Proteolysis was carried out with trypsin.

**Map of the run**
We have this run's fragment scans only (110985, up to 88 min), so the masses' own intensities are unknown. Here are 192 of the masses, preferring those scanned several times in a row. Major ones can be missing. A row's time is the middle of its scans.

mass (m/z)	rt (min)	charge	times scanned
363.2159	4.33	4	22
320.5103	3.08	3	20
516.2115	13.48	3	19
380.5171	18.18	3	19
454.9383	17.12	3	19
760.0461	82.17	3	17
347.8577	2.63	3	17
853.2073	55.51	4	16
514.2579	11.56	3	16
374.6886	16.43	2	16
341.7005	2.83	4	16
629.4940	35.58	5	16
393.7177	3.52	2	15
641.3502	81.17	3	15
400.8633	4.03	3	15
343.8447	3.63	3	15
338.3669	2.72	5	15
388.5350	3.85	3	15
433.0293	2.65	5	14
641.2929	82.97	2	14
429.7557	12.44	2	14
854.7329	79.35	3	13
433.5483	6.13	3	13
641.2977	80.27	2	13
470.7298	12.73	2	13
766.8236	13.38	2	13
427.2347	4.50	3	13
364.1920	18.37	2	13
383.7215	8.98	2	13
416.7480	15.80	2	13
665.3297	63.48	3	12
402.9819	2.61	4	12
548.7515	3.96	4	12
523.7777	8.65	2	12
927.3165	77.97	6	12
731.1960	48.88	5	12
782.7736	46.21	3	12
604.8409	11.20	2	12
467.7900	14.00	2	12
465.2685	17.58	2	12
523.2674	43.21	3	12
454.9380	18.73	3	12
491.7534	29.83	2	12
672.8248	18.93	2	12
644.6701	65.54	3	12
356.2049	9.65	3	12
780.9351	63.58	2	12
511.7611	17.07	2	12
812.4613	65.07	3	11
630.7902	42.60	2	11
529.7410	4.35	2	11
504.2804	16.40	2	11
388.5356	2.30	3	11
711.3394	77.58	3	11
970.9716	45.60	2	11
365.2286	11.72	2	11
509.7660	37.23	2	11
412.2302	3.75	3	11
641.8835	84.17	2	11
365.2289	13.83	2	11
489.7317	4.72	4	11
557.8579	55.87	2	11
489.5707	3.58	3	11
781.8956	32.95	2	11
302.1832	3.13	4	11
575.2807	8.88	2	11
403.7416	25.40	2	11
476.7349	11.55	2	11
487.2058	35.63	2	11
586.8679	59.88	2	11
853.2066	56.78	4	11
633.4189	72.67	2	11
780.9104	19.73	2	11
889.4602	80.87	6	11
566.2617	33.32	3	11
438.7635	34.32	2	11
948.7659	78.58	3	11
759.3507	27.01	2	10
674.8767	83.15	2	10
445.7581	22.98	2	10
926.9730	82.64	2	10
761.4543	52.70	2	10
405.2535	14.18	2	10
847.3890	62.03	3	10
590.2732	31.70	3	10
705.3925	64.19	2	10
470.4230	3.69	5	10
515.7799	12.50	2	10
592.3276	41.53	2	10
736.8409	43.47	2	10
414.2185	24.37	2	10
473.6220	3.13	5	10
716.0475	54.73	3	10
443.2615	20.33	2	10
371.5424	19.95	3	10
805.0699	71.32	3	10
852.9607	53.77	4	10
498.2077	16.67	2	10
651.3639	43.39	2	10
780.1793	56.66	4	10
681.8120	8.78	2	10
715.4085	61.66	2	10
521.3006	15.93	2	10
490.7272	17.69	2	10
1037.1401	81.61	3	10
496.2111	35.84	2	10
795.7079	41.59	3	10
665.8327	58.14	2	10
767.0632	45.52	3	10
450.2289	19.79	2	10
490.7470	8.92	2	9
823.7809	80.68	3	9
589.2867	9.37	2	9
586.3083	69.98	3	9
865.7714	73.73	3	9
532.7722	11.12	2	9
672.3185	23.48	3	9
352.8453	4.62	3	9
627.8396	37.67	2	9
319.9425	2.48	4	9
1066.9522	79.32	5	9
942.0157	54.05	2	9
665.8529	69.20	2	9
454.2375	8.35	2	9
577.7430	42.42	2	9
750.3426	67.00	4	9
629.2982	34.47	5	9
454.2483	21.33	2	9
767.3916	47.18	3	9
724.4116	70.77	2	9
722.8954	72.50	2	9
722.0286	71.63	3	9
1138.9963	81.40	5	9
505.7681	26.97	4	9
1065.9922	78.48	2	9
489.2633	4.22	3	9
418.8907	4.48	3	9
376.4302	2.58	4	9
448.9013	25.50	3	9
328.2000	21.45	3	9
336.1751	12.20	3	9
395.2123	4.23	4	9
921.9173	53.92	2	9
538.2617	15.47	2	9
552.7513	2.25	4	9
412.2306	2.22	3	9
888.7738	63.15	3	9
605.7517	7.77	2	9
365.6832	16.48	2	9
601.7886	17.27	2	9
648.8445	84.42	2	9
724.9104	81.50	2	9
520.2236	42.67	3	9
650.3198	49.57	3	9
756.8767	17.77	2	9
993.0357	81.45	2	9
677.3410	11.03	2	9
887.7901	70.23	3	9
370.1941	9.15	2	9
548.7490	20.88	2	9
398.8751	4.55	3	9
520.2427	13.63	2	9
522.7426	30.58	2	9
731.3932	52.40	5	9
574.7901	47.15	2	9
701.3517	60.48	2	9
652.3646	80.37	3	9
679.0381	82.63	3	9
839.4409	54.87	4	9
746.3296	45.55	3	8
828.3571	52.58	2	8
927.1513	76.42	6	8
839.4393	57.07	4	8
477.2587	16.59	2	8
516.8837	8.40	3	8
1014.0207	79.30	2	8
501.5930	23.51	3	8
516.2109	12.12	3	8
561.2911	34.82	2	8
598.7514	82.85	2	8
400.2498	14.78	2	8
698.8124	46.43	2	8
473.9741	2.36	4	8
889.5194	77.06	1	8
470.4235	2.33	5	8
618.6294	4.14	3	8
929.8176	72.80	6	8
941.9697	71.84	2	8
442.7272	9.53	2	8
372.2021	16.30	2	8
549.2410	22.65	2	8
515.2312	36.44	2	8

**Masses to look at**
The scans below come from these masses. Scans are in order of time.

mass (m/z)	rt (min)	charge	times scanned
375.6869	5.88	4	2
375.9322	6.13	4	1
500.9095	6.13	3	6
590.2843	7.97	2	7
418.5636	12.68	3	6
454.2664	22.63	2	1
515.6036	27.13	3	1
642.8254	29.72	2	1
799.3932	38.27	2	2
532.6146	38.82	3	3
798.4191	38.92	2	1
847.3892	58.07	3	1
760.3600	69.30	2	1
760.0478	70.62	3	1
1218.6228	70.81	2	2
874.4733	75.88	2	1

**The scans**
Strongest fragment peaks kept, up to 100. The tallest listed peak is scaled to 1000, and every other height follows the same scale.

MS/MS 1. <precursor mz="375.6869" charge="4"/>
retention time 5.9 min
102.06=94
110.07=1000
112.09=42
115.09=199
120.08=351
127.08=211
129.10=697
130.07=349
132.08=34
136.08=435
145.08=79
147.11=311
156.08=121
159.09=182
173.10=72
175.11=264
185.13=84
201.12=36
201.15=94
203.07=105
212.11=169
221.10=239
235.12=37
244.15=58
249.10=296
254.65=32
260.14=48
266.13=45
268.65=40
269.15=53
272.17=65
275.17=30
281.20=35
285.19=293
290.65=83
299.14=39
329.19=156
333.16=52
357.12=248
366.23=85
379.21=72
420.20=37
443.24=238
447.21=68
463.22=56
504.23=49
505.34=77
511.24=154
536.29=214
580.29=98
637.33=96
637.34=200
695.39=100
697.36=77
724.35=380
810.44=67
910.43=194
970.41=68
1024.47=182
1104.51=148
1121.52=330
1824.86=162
Fragment ions: 272.17 (y2+) | 329.19 (y3+) | 443.24 (y4+) | 580.29 (y5+) | 290.65 (y5++) | 724.35 (y7+) | 910.43 (y8+) | 1024.47 (y9+) | 1121.52 (y10+) | 420.20 (y11+++) | 379.21 (b3+) | 447.21 (y8-NH3++) | 504.23 (y9-NH3++) | 1104.51 (y10-NH3+) | 110.07 (immonium H) | 112.09 (immonium R-NH3) | 159.09 (immonium W)
Sequence: LQHPNWGSHNGPR
Estimated confidence: confident, 99%

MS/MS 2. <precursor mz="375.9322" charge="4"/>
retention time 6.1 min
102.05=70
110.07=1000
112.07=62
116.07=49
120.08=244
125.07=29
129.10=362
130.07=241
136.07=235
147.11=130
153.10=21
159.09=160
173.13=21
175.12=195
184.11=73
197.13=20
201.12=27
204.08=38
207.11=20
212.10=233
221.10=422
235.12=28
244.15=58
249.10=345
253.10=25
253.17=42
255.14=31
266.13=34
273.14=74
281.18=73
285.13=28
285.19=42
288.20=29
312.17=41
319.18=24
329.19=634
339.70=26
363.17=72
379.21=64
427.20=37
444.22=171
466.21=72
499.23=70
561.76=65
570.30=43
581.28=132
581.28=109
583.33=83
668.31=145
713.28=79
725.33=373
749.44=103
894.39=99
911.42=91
Relative to scan 1, the neutral mass is about 0.98 Da heavier. Shared peaks include scan 1's b3+ and y3+. Shifted by that mass: that scan's y4+ to 444.22, y5+ to 581.28, y7+ to 725.33, y8+ to 911.42.
Fragment ions: 175.12 (y1+) | 329.19 (y3+) | 444.22 (y4+) | 581.28 (y5+) | 668.31 (y6+) | 725.33 (y7+) | 363.17 (y7++) | 911.42 (y8+) | 561.76 (y10++) | 379.21 (b3+) | 255.14 (y2-NH3+) | 312.17 (y3-NH3+) | 427.20 (y4-NH3+) | 894.39 (y8-NH3+) | 184.11 (int. PN-CO) | 212.10 (int. PN) | 235.12 (int. HP) | 253.10 (int. HN[Deamidated]) | 266.13 (int. QH) | 110.07 (immonium H) | 159.09 (immonium W)
Sequence: LQHPNWGSHN[Deamidated]GPR
Estimated confidence: confident, 99%

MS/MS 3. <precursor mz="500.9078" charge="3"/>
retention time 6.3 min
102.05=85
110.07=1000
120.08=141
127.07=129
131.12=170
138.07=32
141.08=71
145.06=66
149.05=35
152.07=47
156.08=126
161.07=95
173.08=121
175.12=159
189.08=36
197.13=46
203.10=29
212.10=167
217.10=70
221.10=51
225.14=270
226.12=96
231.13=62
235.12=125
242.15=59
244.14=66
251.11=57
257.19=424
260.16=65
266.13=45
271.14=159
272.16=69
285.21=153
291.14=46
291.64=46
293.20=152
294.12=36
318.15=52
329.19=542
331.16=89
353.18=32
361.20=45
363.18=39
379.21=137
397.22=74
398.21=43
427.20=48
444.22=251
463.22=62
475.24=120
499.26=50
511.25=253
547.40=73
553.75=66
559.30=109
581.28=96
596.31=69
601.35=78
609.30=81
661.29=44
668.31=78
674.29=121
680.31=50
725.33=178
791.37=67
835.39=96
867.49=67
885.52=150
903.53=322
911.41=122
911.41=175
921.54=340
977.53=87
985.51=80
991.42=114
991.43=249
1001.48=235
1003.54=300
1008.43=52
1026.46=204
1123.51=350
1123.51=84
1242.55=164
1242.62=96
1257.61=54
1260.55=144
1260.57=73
Same neutral mass as scan 2, at another charge and at about the same time. Shared peaks include scan 2's b3+, y1+, y3+, y4+, y5+, y6+, y7+ and y8+.
Fragment ions: 175.12 (y1+) | 329.19 (y3+) | 444.22 (y4+) | 581.28 (y5+) | 291.14 (y5++) | 668.31 (y6+) | 725.33 (y7+) | 911.41 (y8+) | 242.15 (b2+) | 379.21 (b3+) | 427.20 (y4-NH3+) | 1008.43 (y9-NH3+) | 1242.55 (y11-NH3+) | 361.20 (b3-H2O+) | 363.18 (int. QHP) | 110.07 (immonium H)
Sequence: LQHPNWGSHN[Deamidated]GPR
Estimated confidence: confident, 99%

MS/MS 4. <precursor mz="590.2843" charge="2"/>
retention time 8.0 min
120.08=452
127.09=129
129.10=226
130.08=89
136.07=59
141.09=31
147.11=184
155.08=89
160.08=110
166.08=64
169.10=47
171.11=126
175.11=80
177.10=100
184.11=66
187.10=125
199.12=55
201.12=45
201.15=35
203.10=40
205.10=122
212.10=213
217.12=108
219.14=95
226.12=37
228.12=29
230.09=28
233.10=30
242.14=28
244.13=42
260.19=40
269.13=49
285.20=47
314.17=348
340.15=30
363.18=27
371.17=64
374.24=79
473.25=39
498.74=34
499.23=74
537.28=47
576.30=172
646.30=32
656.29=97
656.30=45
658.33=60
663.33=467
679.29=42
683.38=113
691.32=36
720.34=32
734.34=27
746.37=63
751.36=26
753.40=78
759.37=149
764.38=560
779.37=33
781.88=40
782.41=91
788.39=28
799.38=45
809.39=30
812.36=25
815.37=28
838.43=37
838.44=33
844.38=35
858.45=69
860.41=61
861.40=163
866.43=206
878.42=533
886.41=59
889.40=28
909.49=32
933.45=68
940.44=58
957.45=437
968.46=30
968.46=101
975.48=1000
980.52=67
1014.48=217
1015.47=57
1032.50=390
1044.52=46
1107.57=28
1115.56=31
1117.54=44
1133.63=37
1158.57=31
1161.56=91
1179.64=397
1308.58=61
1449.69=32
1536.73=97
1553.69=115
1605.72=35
Fragment ions: 374.24 (y3+) | 576.30 (y5+) | 663.33 (y6+) | 764.38 (y7+) | 878.42 (y8+) | 975.48 (y9+) | 1032.50 (y10+) | 205.10 (b2+) | 646.30 (y6-NH3+) | 746.37 (y7-H2O+) | 860.41 (y8-H2O+) | 861.40 (y8-NH3+) | 957.45 (y9-H2O+) | 1014.48 (y10-H2O+) | 1015.47 (y10-NH3+) | 499.23 (b5-H2O+) | 177.10 (a2+) | 127.09 (int. GP-CO) | 155.08 (int. GP) | 184.11 (int. PN-CO) | 212.10 (int. PN) | 120.08 (immonium F)
Sequence: FGPNTSSDNLK
Estimated confidence: confident, 99%

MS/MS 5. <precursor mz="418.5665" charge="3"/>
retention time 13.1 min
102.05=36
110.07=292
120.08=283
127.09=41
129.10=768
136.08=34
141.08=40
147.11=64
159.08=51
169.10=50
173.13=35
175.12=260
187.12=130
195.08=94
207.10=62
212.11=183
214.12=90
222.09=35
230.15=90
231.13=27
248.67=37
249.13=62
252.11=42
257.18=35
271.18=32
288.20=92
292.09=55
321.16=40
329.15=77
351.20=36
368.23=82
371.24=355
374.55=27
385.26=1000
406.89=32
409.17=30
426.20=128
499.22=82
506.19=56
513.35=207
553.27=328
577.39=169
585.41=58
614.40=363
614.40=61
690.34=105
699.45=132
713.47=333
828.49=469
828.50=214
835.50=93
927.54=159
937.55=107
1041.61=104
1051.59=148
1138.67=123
Fragment ions: 175.12 (y1+) | 288.20 (y2+) | 385.26 (y3+) | 513.35 (y4+) | 257.18 (y4++) | 614.40 (y5+) | 713.47 (y6+) | 828.49 (y7+) | 1041.61 (y9+) | 426.20 (b4+) | 271.18 (y2-NH3+) | 368.23 (y3-NH3+) | 248.67 (y4-NH3++) | 195.08 (b2-H2O+) | 409.17 (b4-NH3+) | 214.12 (int. NV) | 230.15 (int. TK) | 329.15 (int. NVD)
Sequence: DPNVDVTKPLR
Estimated confidence: confident, 99%

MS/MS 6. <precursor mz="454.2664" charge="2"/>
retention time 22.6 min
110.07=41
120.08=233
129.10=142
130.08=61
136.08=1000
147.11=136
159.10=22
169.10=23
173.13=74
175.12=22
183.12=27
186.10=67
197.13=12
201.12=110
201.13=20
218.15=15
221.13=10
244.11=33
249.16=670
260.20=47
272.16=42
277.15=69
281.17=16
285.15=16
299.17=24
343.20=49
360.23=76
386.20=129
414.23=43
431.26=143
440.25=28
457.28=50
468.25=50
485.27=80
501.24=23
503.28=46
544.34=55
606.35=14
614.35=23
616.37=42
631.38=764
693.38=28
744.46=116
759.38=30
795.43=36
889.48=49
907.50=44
Fragment ions: 360.23 (y3+) | 431.26 (y4+) | 544.34 (y5+) | 631.38 (y6+) | 744.46 (y7+) | 277.15 (b2+) | 129.10 (y1-H2O+) | 130.08 (y1-NH3+) | 343.20 (y3-NH3+) | 414.23 (y4-NH3+) | 614.35 (y6-NH3+) | 249.16 (a2+) | 173.13 (int. IS-CO) | 201.12 (int. IS) | 272.16 (int. SLA) | 285.15 (int. ANV) | 299.17 (int. LAN) | 386.20 (int. SLAN) | 136.08 (immonium Y)
Sequence: YISLANVK
Estimated confidence: confident, 99%

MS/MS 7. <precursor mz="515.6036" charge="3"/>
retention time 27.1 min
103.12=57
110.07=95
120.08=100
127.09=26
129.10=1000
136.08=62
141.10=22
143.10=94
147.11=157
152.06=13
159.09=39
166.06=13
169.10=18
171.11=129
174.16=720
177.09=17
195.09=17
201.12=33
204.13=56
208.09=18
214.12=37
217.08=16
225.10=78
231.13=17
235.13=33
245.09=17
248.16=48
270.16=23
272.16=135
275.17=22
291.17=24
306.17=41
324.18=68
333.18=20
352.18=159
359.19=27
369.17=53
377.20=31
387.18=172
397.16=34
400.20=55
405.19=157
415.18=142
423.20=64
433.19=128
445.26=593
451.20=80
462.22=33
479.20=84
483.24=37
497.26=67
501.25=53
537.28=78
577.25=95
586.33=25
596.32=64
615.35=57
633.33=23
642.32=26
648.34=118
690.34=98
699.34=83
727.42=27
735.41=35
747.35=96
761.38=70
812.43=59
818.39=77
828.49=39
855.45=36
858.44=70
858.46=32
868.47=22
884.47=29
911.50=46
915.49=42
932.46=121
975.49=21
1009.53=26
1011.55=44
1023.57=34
Fragment ions: 147.11 (y1+) | 204.13 (y2+) | 333.18 (y3+) | 462.22 (y4+) | 577.25 (y5+) | 690.34 (y6+) | 747.35 (y7+) | 818.39 (y8+) | 400.20 (b3+) | 501.25 (b4+) | 727.42 (b6+) | 129.10 (y1-H2O+) | 483.24 (b4-H2O+) | 596.32 (b5-H2O+) | 110.07 (immonium H) | 136.08 (immonium Y)
Sequence: YVHTIIAGLDEEGK
Estimated confidence: confident, 99%

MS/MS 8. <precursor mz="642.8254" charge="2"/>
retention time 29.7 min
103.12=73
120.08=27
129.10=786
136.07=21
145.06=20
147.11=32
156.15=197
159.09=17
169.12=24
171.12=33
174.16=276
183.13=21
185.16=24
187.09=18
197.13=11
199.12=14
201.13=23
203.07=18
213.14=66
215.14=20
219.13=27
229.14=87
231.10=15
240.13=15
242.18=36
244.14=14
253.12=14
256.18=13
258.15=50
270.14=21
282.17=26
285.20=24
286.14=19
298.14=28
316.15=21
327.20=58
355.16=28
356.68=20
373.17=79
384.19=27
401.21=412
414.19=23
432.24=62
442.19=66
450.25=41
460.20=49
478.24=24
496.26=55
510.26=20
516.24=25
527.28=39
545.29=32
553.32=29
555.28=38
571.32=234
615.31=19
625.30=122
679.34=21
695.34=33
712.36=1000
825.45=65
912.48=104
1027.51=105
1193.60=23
Fragment ions: 401.21 (y3+) | 615.31 (y5+) | 712.36 (y6+) | 356.68 (y6++) | 825.45 (y7+) | 912.48 (y8+) | 1027.51 (y9+) | 145.06 (b2+) | 258.15 (b3+) | 373.17 (b4+) | 460.20 (b5+) | 384.19 (y3-NH3+) | 695.34 (y6-NH3+) | 240.13 (b3-H2O+) | 355.16 (b4-H2O+) | 442.19 (b5-H2O+) | 555.28 (b6-H2O+) | 197.13 (int. PV) | 201.13 (int. SI) | 203.07 (int. DS) | 286.14 (int. GLD) | 298.14 (int. LDS-H2O) | 316.15 (int. LDS)
Sequence: SGLDSIPVDPER
Estimated confidence: confident, 99%

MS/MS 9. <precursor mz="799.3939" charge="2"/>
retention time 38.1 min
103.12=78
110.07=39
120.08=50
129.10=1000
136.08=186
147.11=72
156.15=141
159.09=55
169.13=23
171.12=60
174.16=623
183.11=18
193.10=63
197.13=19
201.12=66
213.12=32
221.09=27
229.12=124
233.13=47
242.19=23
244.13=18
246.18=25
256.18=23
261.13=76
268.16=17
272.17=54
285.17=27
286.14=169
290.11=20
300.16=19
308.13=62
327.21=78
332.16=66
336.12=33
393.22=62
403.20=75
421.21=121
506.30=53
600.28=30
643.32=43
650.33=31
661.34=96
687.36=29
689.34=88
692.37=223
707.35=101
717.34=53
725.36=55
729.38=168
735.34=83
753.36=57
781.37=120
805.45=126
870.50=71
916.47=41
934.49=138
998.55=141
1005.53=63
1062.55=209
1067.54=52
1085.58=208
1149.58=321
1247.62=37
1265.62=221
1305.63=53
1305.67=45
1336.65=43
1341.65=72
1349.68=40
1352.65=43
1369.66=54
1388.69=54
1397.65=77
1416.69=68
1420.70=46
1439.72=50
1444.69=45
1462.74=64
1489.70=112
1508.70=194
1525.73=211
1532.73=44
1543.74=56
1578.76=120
Fragment ions: 147.11 (y1+) | 246.18 (y2+) | 393.22 (y3+) | 506.30 (y4+) | 692.37 (y6+) | 805.45 (y7+) | 934.49 (y8+) | 1005.53 (y9+) | 1062.55 (y10+) | 1149.58 (y11+) | 1369.66 (y13+) | 229.12 (b2+) | 286.14 (b3+) | 129.10 (y1-H2O+) | 870.50 (y8-CH4SO+) | 998.55 (y10-CH4SO+) | 1085.58 (y11-CH4SO+) | 1305.67 (y13-CH4SO+) | 1420.70 (y14-CH4SO+) | 201.12 (a2+) | 300.16 (int. ELG) | 336.12 (int. DGY) | 136.08 (immonium Y)
Sequence: IDGYSGAELGELM[Oxidation]VK
Estimated confidence: confident, 99%

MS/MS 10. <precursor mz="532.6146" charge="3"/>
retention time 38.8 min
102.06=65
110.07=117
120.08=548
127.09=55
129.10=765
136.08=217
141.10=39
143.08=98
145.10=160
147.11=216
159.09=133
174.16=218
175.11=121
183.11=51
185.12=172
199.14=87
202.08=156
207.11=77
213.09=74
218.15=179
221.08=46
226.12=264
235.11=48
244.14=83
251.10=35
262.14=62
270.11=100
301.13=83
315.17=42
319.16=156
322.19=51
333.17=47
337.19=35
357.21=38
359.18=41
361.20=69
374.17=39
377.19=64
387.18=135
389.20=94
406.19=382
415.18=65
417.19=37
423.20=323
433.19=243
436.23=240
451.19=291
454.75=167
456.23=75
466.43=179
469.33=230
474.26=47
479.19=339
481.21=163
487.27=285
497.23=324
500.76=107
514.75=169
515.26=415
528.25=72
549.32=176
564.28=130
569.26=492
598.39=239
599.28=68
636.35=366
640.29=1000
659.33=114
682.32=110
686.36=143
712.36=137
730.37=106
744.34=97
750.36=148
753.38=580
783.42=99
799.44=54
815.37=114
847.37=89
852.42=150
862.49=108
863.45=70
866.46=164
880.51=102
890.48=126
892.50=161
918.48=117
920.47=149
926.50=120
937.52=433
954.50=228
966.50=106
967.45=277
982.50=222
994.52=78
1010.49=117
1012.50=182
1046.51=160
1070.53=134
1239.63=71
Fragment ions: 262.14 (y2+) | 319.16 (y3+) | 406.19 (y4+) | 569.26 (y5+) | 640.29 (y6+) | 753.38 (y7+) | 377.19 (y7++) | 866.46 (y8+) | 994.52 (y10+) | 1239.63 (y13+) | 357.21 (b4+) | 659.33 (b8+) | 730.37 (b9+) | 129.10 (y1-H2O+) | 920.47 (y9-NH3+) | 226.12 (b3-H2O+) | 712.36 (b9-H2O+) | 145.10 (a2+) | 136.08 (immonium Y)
Sequence: ATAISSAGALIAYSGDK
Estimated confidence: confident, 99%
Likely also present: NLYHSEAFSINFR, charge 3, m/z 533.26; its peaks: 322.19 (y2+) | 436.23 (y3+) | 549.32 (y4+) | 636.35 (y5+) | 744.34 (b6+) | 783.42 (y6+) | 815.37 (b7+) | 1070.53 (y9+)

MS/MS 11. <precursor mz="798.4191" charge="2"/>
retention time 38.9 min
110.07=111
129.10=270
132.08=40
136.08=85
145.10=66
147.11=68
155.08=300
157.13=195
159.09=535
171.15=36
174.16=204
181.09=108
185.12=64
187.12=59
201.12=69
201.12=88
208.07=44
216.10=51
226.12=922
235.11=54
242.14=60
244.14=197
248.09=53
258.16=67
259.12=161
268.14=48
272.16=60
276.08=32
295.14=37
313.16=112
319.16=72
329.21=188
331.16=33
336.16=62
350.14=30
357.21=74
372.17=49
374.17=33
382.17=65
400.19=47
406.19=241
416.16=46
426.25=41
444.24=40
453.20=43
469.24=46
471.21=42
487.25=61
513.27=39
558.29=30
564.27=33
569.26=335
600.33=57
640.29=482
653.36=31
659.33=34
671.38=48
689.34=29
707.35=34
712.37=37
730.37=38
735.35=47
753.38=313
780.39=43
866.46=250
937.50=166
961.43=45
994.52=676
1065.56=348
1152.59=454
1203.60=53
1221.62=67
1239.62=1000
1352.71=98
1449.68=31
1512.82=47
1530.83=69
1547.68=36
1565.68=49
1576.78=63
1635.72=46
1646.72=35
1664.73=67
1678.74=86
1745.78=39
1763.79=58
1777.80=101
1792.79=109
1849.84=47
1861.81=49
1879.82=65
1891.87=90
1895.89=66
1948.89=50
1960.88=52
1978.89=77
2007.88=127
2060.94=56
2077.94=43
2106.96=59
Same neutral mass as scan 10, at another charge and at about the same time. Shared peaks include that scan's y3+, y4+, y5+, y6+, y7+, y8+, y10+ and y13+.
Fragment ions: 319.16 (y3+) | 406.19 (y4+) | 569.26 (y5+) | 640.29 (y6+) | 753.38 (y7+) | 866.46 (y8+) | 937.50 (y9+) | 994.52 (y10+) | 1065.56 (y11+) | 1152.59 (y12+) | 1239.62 (y13+) | 1352.71 (y14+) | 357.21 (b4+) | 444.24 (b5+) | 659.33 (b8+) | 730.37 (b9+) | 1221.62 (y13-H2O+) | 155.08 (b2-H2O+) | 226.12 (b3-H2O+) | 513.27 (b6-H2O+) | 145.10 (a2+) | 201.12 (int. IS) | 216.10 (int. SAG) | 235.11 (int. AY) | 272.16 (int. AIS) | 136.08 (immonium Y)
Sequence: ATAISSAGALIAYSGDK
Estimated confidence: confident, 99%

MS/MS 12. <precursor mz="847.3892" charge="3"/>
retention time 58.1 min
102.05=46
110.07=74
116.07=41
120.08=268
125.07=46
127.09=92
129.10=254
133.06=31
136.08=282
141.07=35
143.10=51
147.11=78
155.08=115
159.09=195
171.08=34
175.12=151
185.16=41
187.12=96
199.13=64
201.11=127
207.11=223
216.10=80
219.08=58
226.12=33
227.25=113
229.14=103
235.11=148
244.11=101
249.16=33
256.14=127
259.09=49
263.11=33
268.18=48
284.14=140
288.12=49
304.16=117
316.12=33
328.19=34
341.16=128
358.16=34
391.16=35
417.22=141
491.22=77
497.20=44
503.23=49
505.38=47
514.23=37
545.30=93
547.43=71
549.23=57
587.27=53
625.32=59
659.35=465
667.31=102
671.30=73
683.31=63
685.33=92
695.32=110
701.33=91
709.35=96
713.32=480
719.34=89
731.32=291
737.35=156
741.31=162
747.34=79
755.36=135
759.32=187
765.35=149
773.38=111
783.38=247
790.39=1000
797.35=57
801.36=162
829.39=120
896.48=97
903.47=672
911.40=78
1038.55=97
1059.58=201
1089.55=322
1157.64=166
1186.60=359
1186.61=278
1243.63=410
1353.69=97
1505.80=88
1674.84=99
Fragment ions: no ion series assigned
Sequence: no reliable match

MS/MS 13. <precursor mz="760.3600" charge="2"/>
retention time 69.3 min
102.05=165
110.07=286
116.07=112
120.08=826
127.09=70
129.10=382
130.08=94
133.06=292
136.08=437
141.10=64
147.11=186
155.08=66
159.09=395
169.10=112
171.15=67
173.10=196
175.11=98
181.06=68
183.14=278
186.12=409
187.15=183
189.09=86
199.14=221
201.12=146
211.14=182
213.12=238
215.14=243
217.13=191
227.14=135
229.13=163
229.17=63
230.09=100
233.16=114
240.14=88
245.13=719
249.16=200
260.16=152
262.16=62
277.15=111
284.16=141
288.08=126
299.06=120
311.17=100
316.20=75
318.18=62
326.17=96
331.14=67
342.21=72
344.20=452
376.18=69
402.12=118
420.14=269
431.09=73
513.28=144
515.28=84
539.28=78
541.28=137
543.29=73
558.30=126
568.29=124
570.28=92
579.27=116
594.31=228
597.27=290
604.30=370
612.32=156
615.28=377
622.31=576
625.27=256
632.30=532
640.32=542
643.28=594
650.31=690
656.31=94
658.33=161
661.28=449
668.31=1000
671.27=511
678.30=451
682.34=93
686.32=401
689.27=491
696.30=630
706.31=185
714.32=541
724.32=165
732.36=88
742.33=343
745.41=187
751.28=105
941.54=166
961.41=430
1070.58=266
Fragment ions: no ion series assigned
Sequence: no peptide assigned

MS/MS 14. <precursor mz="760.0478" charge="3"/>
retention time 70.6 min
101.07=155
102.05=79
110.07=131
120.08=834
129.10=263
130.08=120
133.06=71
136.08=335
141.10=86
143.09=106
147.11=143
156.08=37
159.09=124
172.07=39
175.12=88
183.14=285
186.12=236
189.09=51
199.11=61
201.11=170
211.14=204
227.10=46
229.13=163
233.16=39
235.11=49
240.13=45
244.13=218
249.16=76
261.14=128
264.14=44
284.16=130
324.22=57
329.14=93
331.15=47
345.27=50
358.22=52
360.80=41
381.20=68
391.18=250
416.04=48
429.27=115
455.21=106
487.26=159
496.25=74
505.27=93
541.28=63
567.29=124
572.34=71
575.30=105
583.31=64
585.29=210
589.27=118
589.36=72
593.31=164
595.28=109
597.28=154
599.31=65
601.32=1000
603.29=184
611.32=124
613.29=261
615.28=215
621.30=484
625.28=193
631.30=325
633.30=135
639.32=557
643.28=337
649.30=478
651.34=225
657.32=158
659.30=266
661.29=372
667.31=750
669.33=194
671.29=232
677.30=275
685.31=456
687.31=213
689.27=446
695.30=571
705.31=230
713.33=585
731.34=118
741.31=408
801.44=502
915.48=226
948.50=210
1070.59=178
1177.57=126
Fragment ions: 147.11 (y1+) | 391.18 (y3+) | 601.32 (y5+) | 801.44 (y7+) | 948.50 (y8+) | 1177.57 (y10+) | 211.14 (b2+) | 324.22 (b3+) | 915.48 (b8+) | 129.10 (y1-H2O+) | 244.13 (y4-NH3++) | 583.31 (y5-H2O+) | 455.21 (int. PIDE) | 487.26 (int. PIFE) | 101.07 (immonium Q) | 120.08 (immonium F)
Sequence: LPIFEISDQGNDFSLPIDEK picked at isotope +1
Estimated confidence: probable, 90%

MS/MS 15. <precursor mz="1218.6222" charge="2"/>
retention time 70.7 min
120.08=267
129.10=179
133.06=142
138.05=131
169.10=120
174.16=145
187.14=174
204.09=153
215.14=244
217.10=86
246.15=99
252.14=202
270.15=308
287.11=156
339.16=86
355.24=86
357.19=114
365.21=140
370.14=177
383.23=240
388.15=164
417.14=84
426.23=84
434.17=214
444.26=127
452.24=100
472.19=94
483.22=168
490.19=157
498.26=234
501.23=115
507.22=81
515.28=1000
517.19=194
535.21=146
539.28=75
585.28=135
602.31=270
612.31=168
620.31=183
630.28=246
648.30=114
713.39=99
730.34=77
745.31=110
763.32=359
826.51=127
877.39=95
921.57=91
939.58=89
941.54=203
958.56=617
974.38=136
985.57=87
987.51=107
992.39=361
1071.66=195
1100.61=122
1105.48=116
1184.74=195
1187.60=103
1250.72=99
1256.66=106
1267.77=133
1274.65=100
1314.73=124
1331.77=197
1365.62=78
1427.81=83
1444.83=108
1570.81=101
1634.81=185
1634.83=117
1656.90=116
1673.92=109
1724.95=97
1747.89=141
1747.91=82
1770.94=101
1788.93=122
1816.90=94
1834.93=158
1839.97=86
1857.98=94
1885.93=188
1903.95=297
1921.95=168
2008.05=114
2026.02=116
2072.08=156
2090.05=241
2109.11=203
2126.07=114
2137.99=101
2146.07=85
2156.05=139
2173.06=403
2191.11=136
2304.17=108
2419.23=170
Fragment ions: no ion series assigned
Sequence: none found

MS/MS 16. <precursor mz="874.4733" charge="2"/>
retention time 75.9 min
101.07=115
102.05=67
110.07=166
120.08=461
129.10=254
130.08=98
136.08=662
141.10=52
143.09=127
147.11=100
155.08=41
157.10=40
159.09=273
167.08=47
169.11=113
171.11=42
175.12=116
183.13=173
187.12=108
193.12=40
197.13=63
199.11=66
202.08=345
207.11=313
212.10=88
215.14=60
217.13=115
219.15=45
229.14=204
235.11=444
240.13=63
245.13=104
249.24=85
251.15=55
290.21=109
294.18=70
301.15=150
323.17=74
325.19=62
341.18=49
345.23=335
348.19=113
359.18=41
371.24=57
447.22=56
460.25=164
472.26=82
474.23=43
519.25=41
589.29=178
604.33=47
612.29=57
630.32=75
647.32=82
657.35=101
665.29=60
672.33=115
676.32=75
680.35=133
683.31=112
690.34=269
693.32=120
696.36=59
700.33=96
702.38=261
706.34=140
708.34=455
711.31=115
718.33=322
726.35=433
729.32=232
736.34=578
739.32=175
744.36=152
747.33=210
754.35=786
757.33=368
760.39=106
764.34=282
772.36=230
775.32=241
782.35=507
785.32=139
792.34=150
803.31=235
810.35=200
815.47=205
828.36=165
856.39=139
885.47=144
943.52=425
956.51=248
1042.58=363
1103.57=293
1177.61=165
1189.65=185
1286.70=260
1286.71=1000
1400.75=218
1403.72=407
Fragment ions: 175.12 (y1+) | 345.23 (y3+) | 460.25 (y4+) | 589.29 (y5+) | 702.38 (y6+) | 815.47 (y7+) | 943.52 (y8+) | 1042.58 (y9+) | 1189.65 (y10+) | 1286.71 (y11+) | 1400.75 (y12+) | 235.11 (b2+) | 348.19 (b3+) | 1403.72 (b12+) | 207.11 (a2+) | 325.19 (int. LNP) | 472.26 (int. LNPF) | 120.08 (immonium F) | 136.08 (immonium Y)
Sequence: AYLNPFVQIIEN[Deamidated]GLR
Estimated confidence: confident, 99%

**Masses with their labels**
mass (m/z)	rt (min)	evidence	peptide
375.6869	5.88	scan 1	LQHPNWGSHNGPR
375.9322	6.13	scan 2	LQHPNWGSHN[Deamidated]GPR
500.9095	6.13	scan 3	LQHPNWGSHN[Deamidated]GPR
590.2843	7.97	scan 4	FGPNTSSDNLK
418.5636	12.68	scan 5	DPNVDVTKPLR
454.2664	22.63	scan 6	YISLANVK
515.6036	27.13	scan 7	YVHTIIAGLDEEGK
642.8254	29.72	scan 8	SGLDSIPVDPER
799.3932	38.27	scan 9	IDGYSGAELGELM[Oxidation]VK
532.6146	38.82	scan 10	ATAISSAGALIAYSGDK
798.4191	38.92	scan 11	ATAISSAGALIAYSGDK
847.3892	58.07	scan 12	unlabelled
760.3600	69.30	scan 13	unlabelled
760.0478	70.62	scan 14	LPIFEISDQGNDFSLPIDEK picked at isotope +1
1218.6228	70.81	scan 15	unlabelled
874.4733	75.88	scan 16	AYLNPFVQIIEN[Deamidated]GLR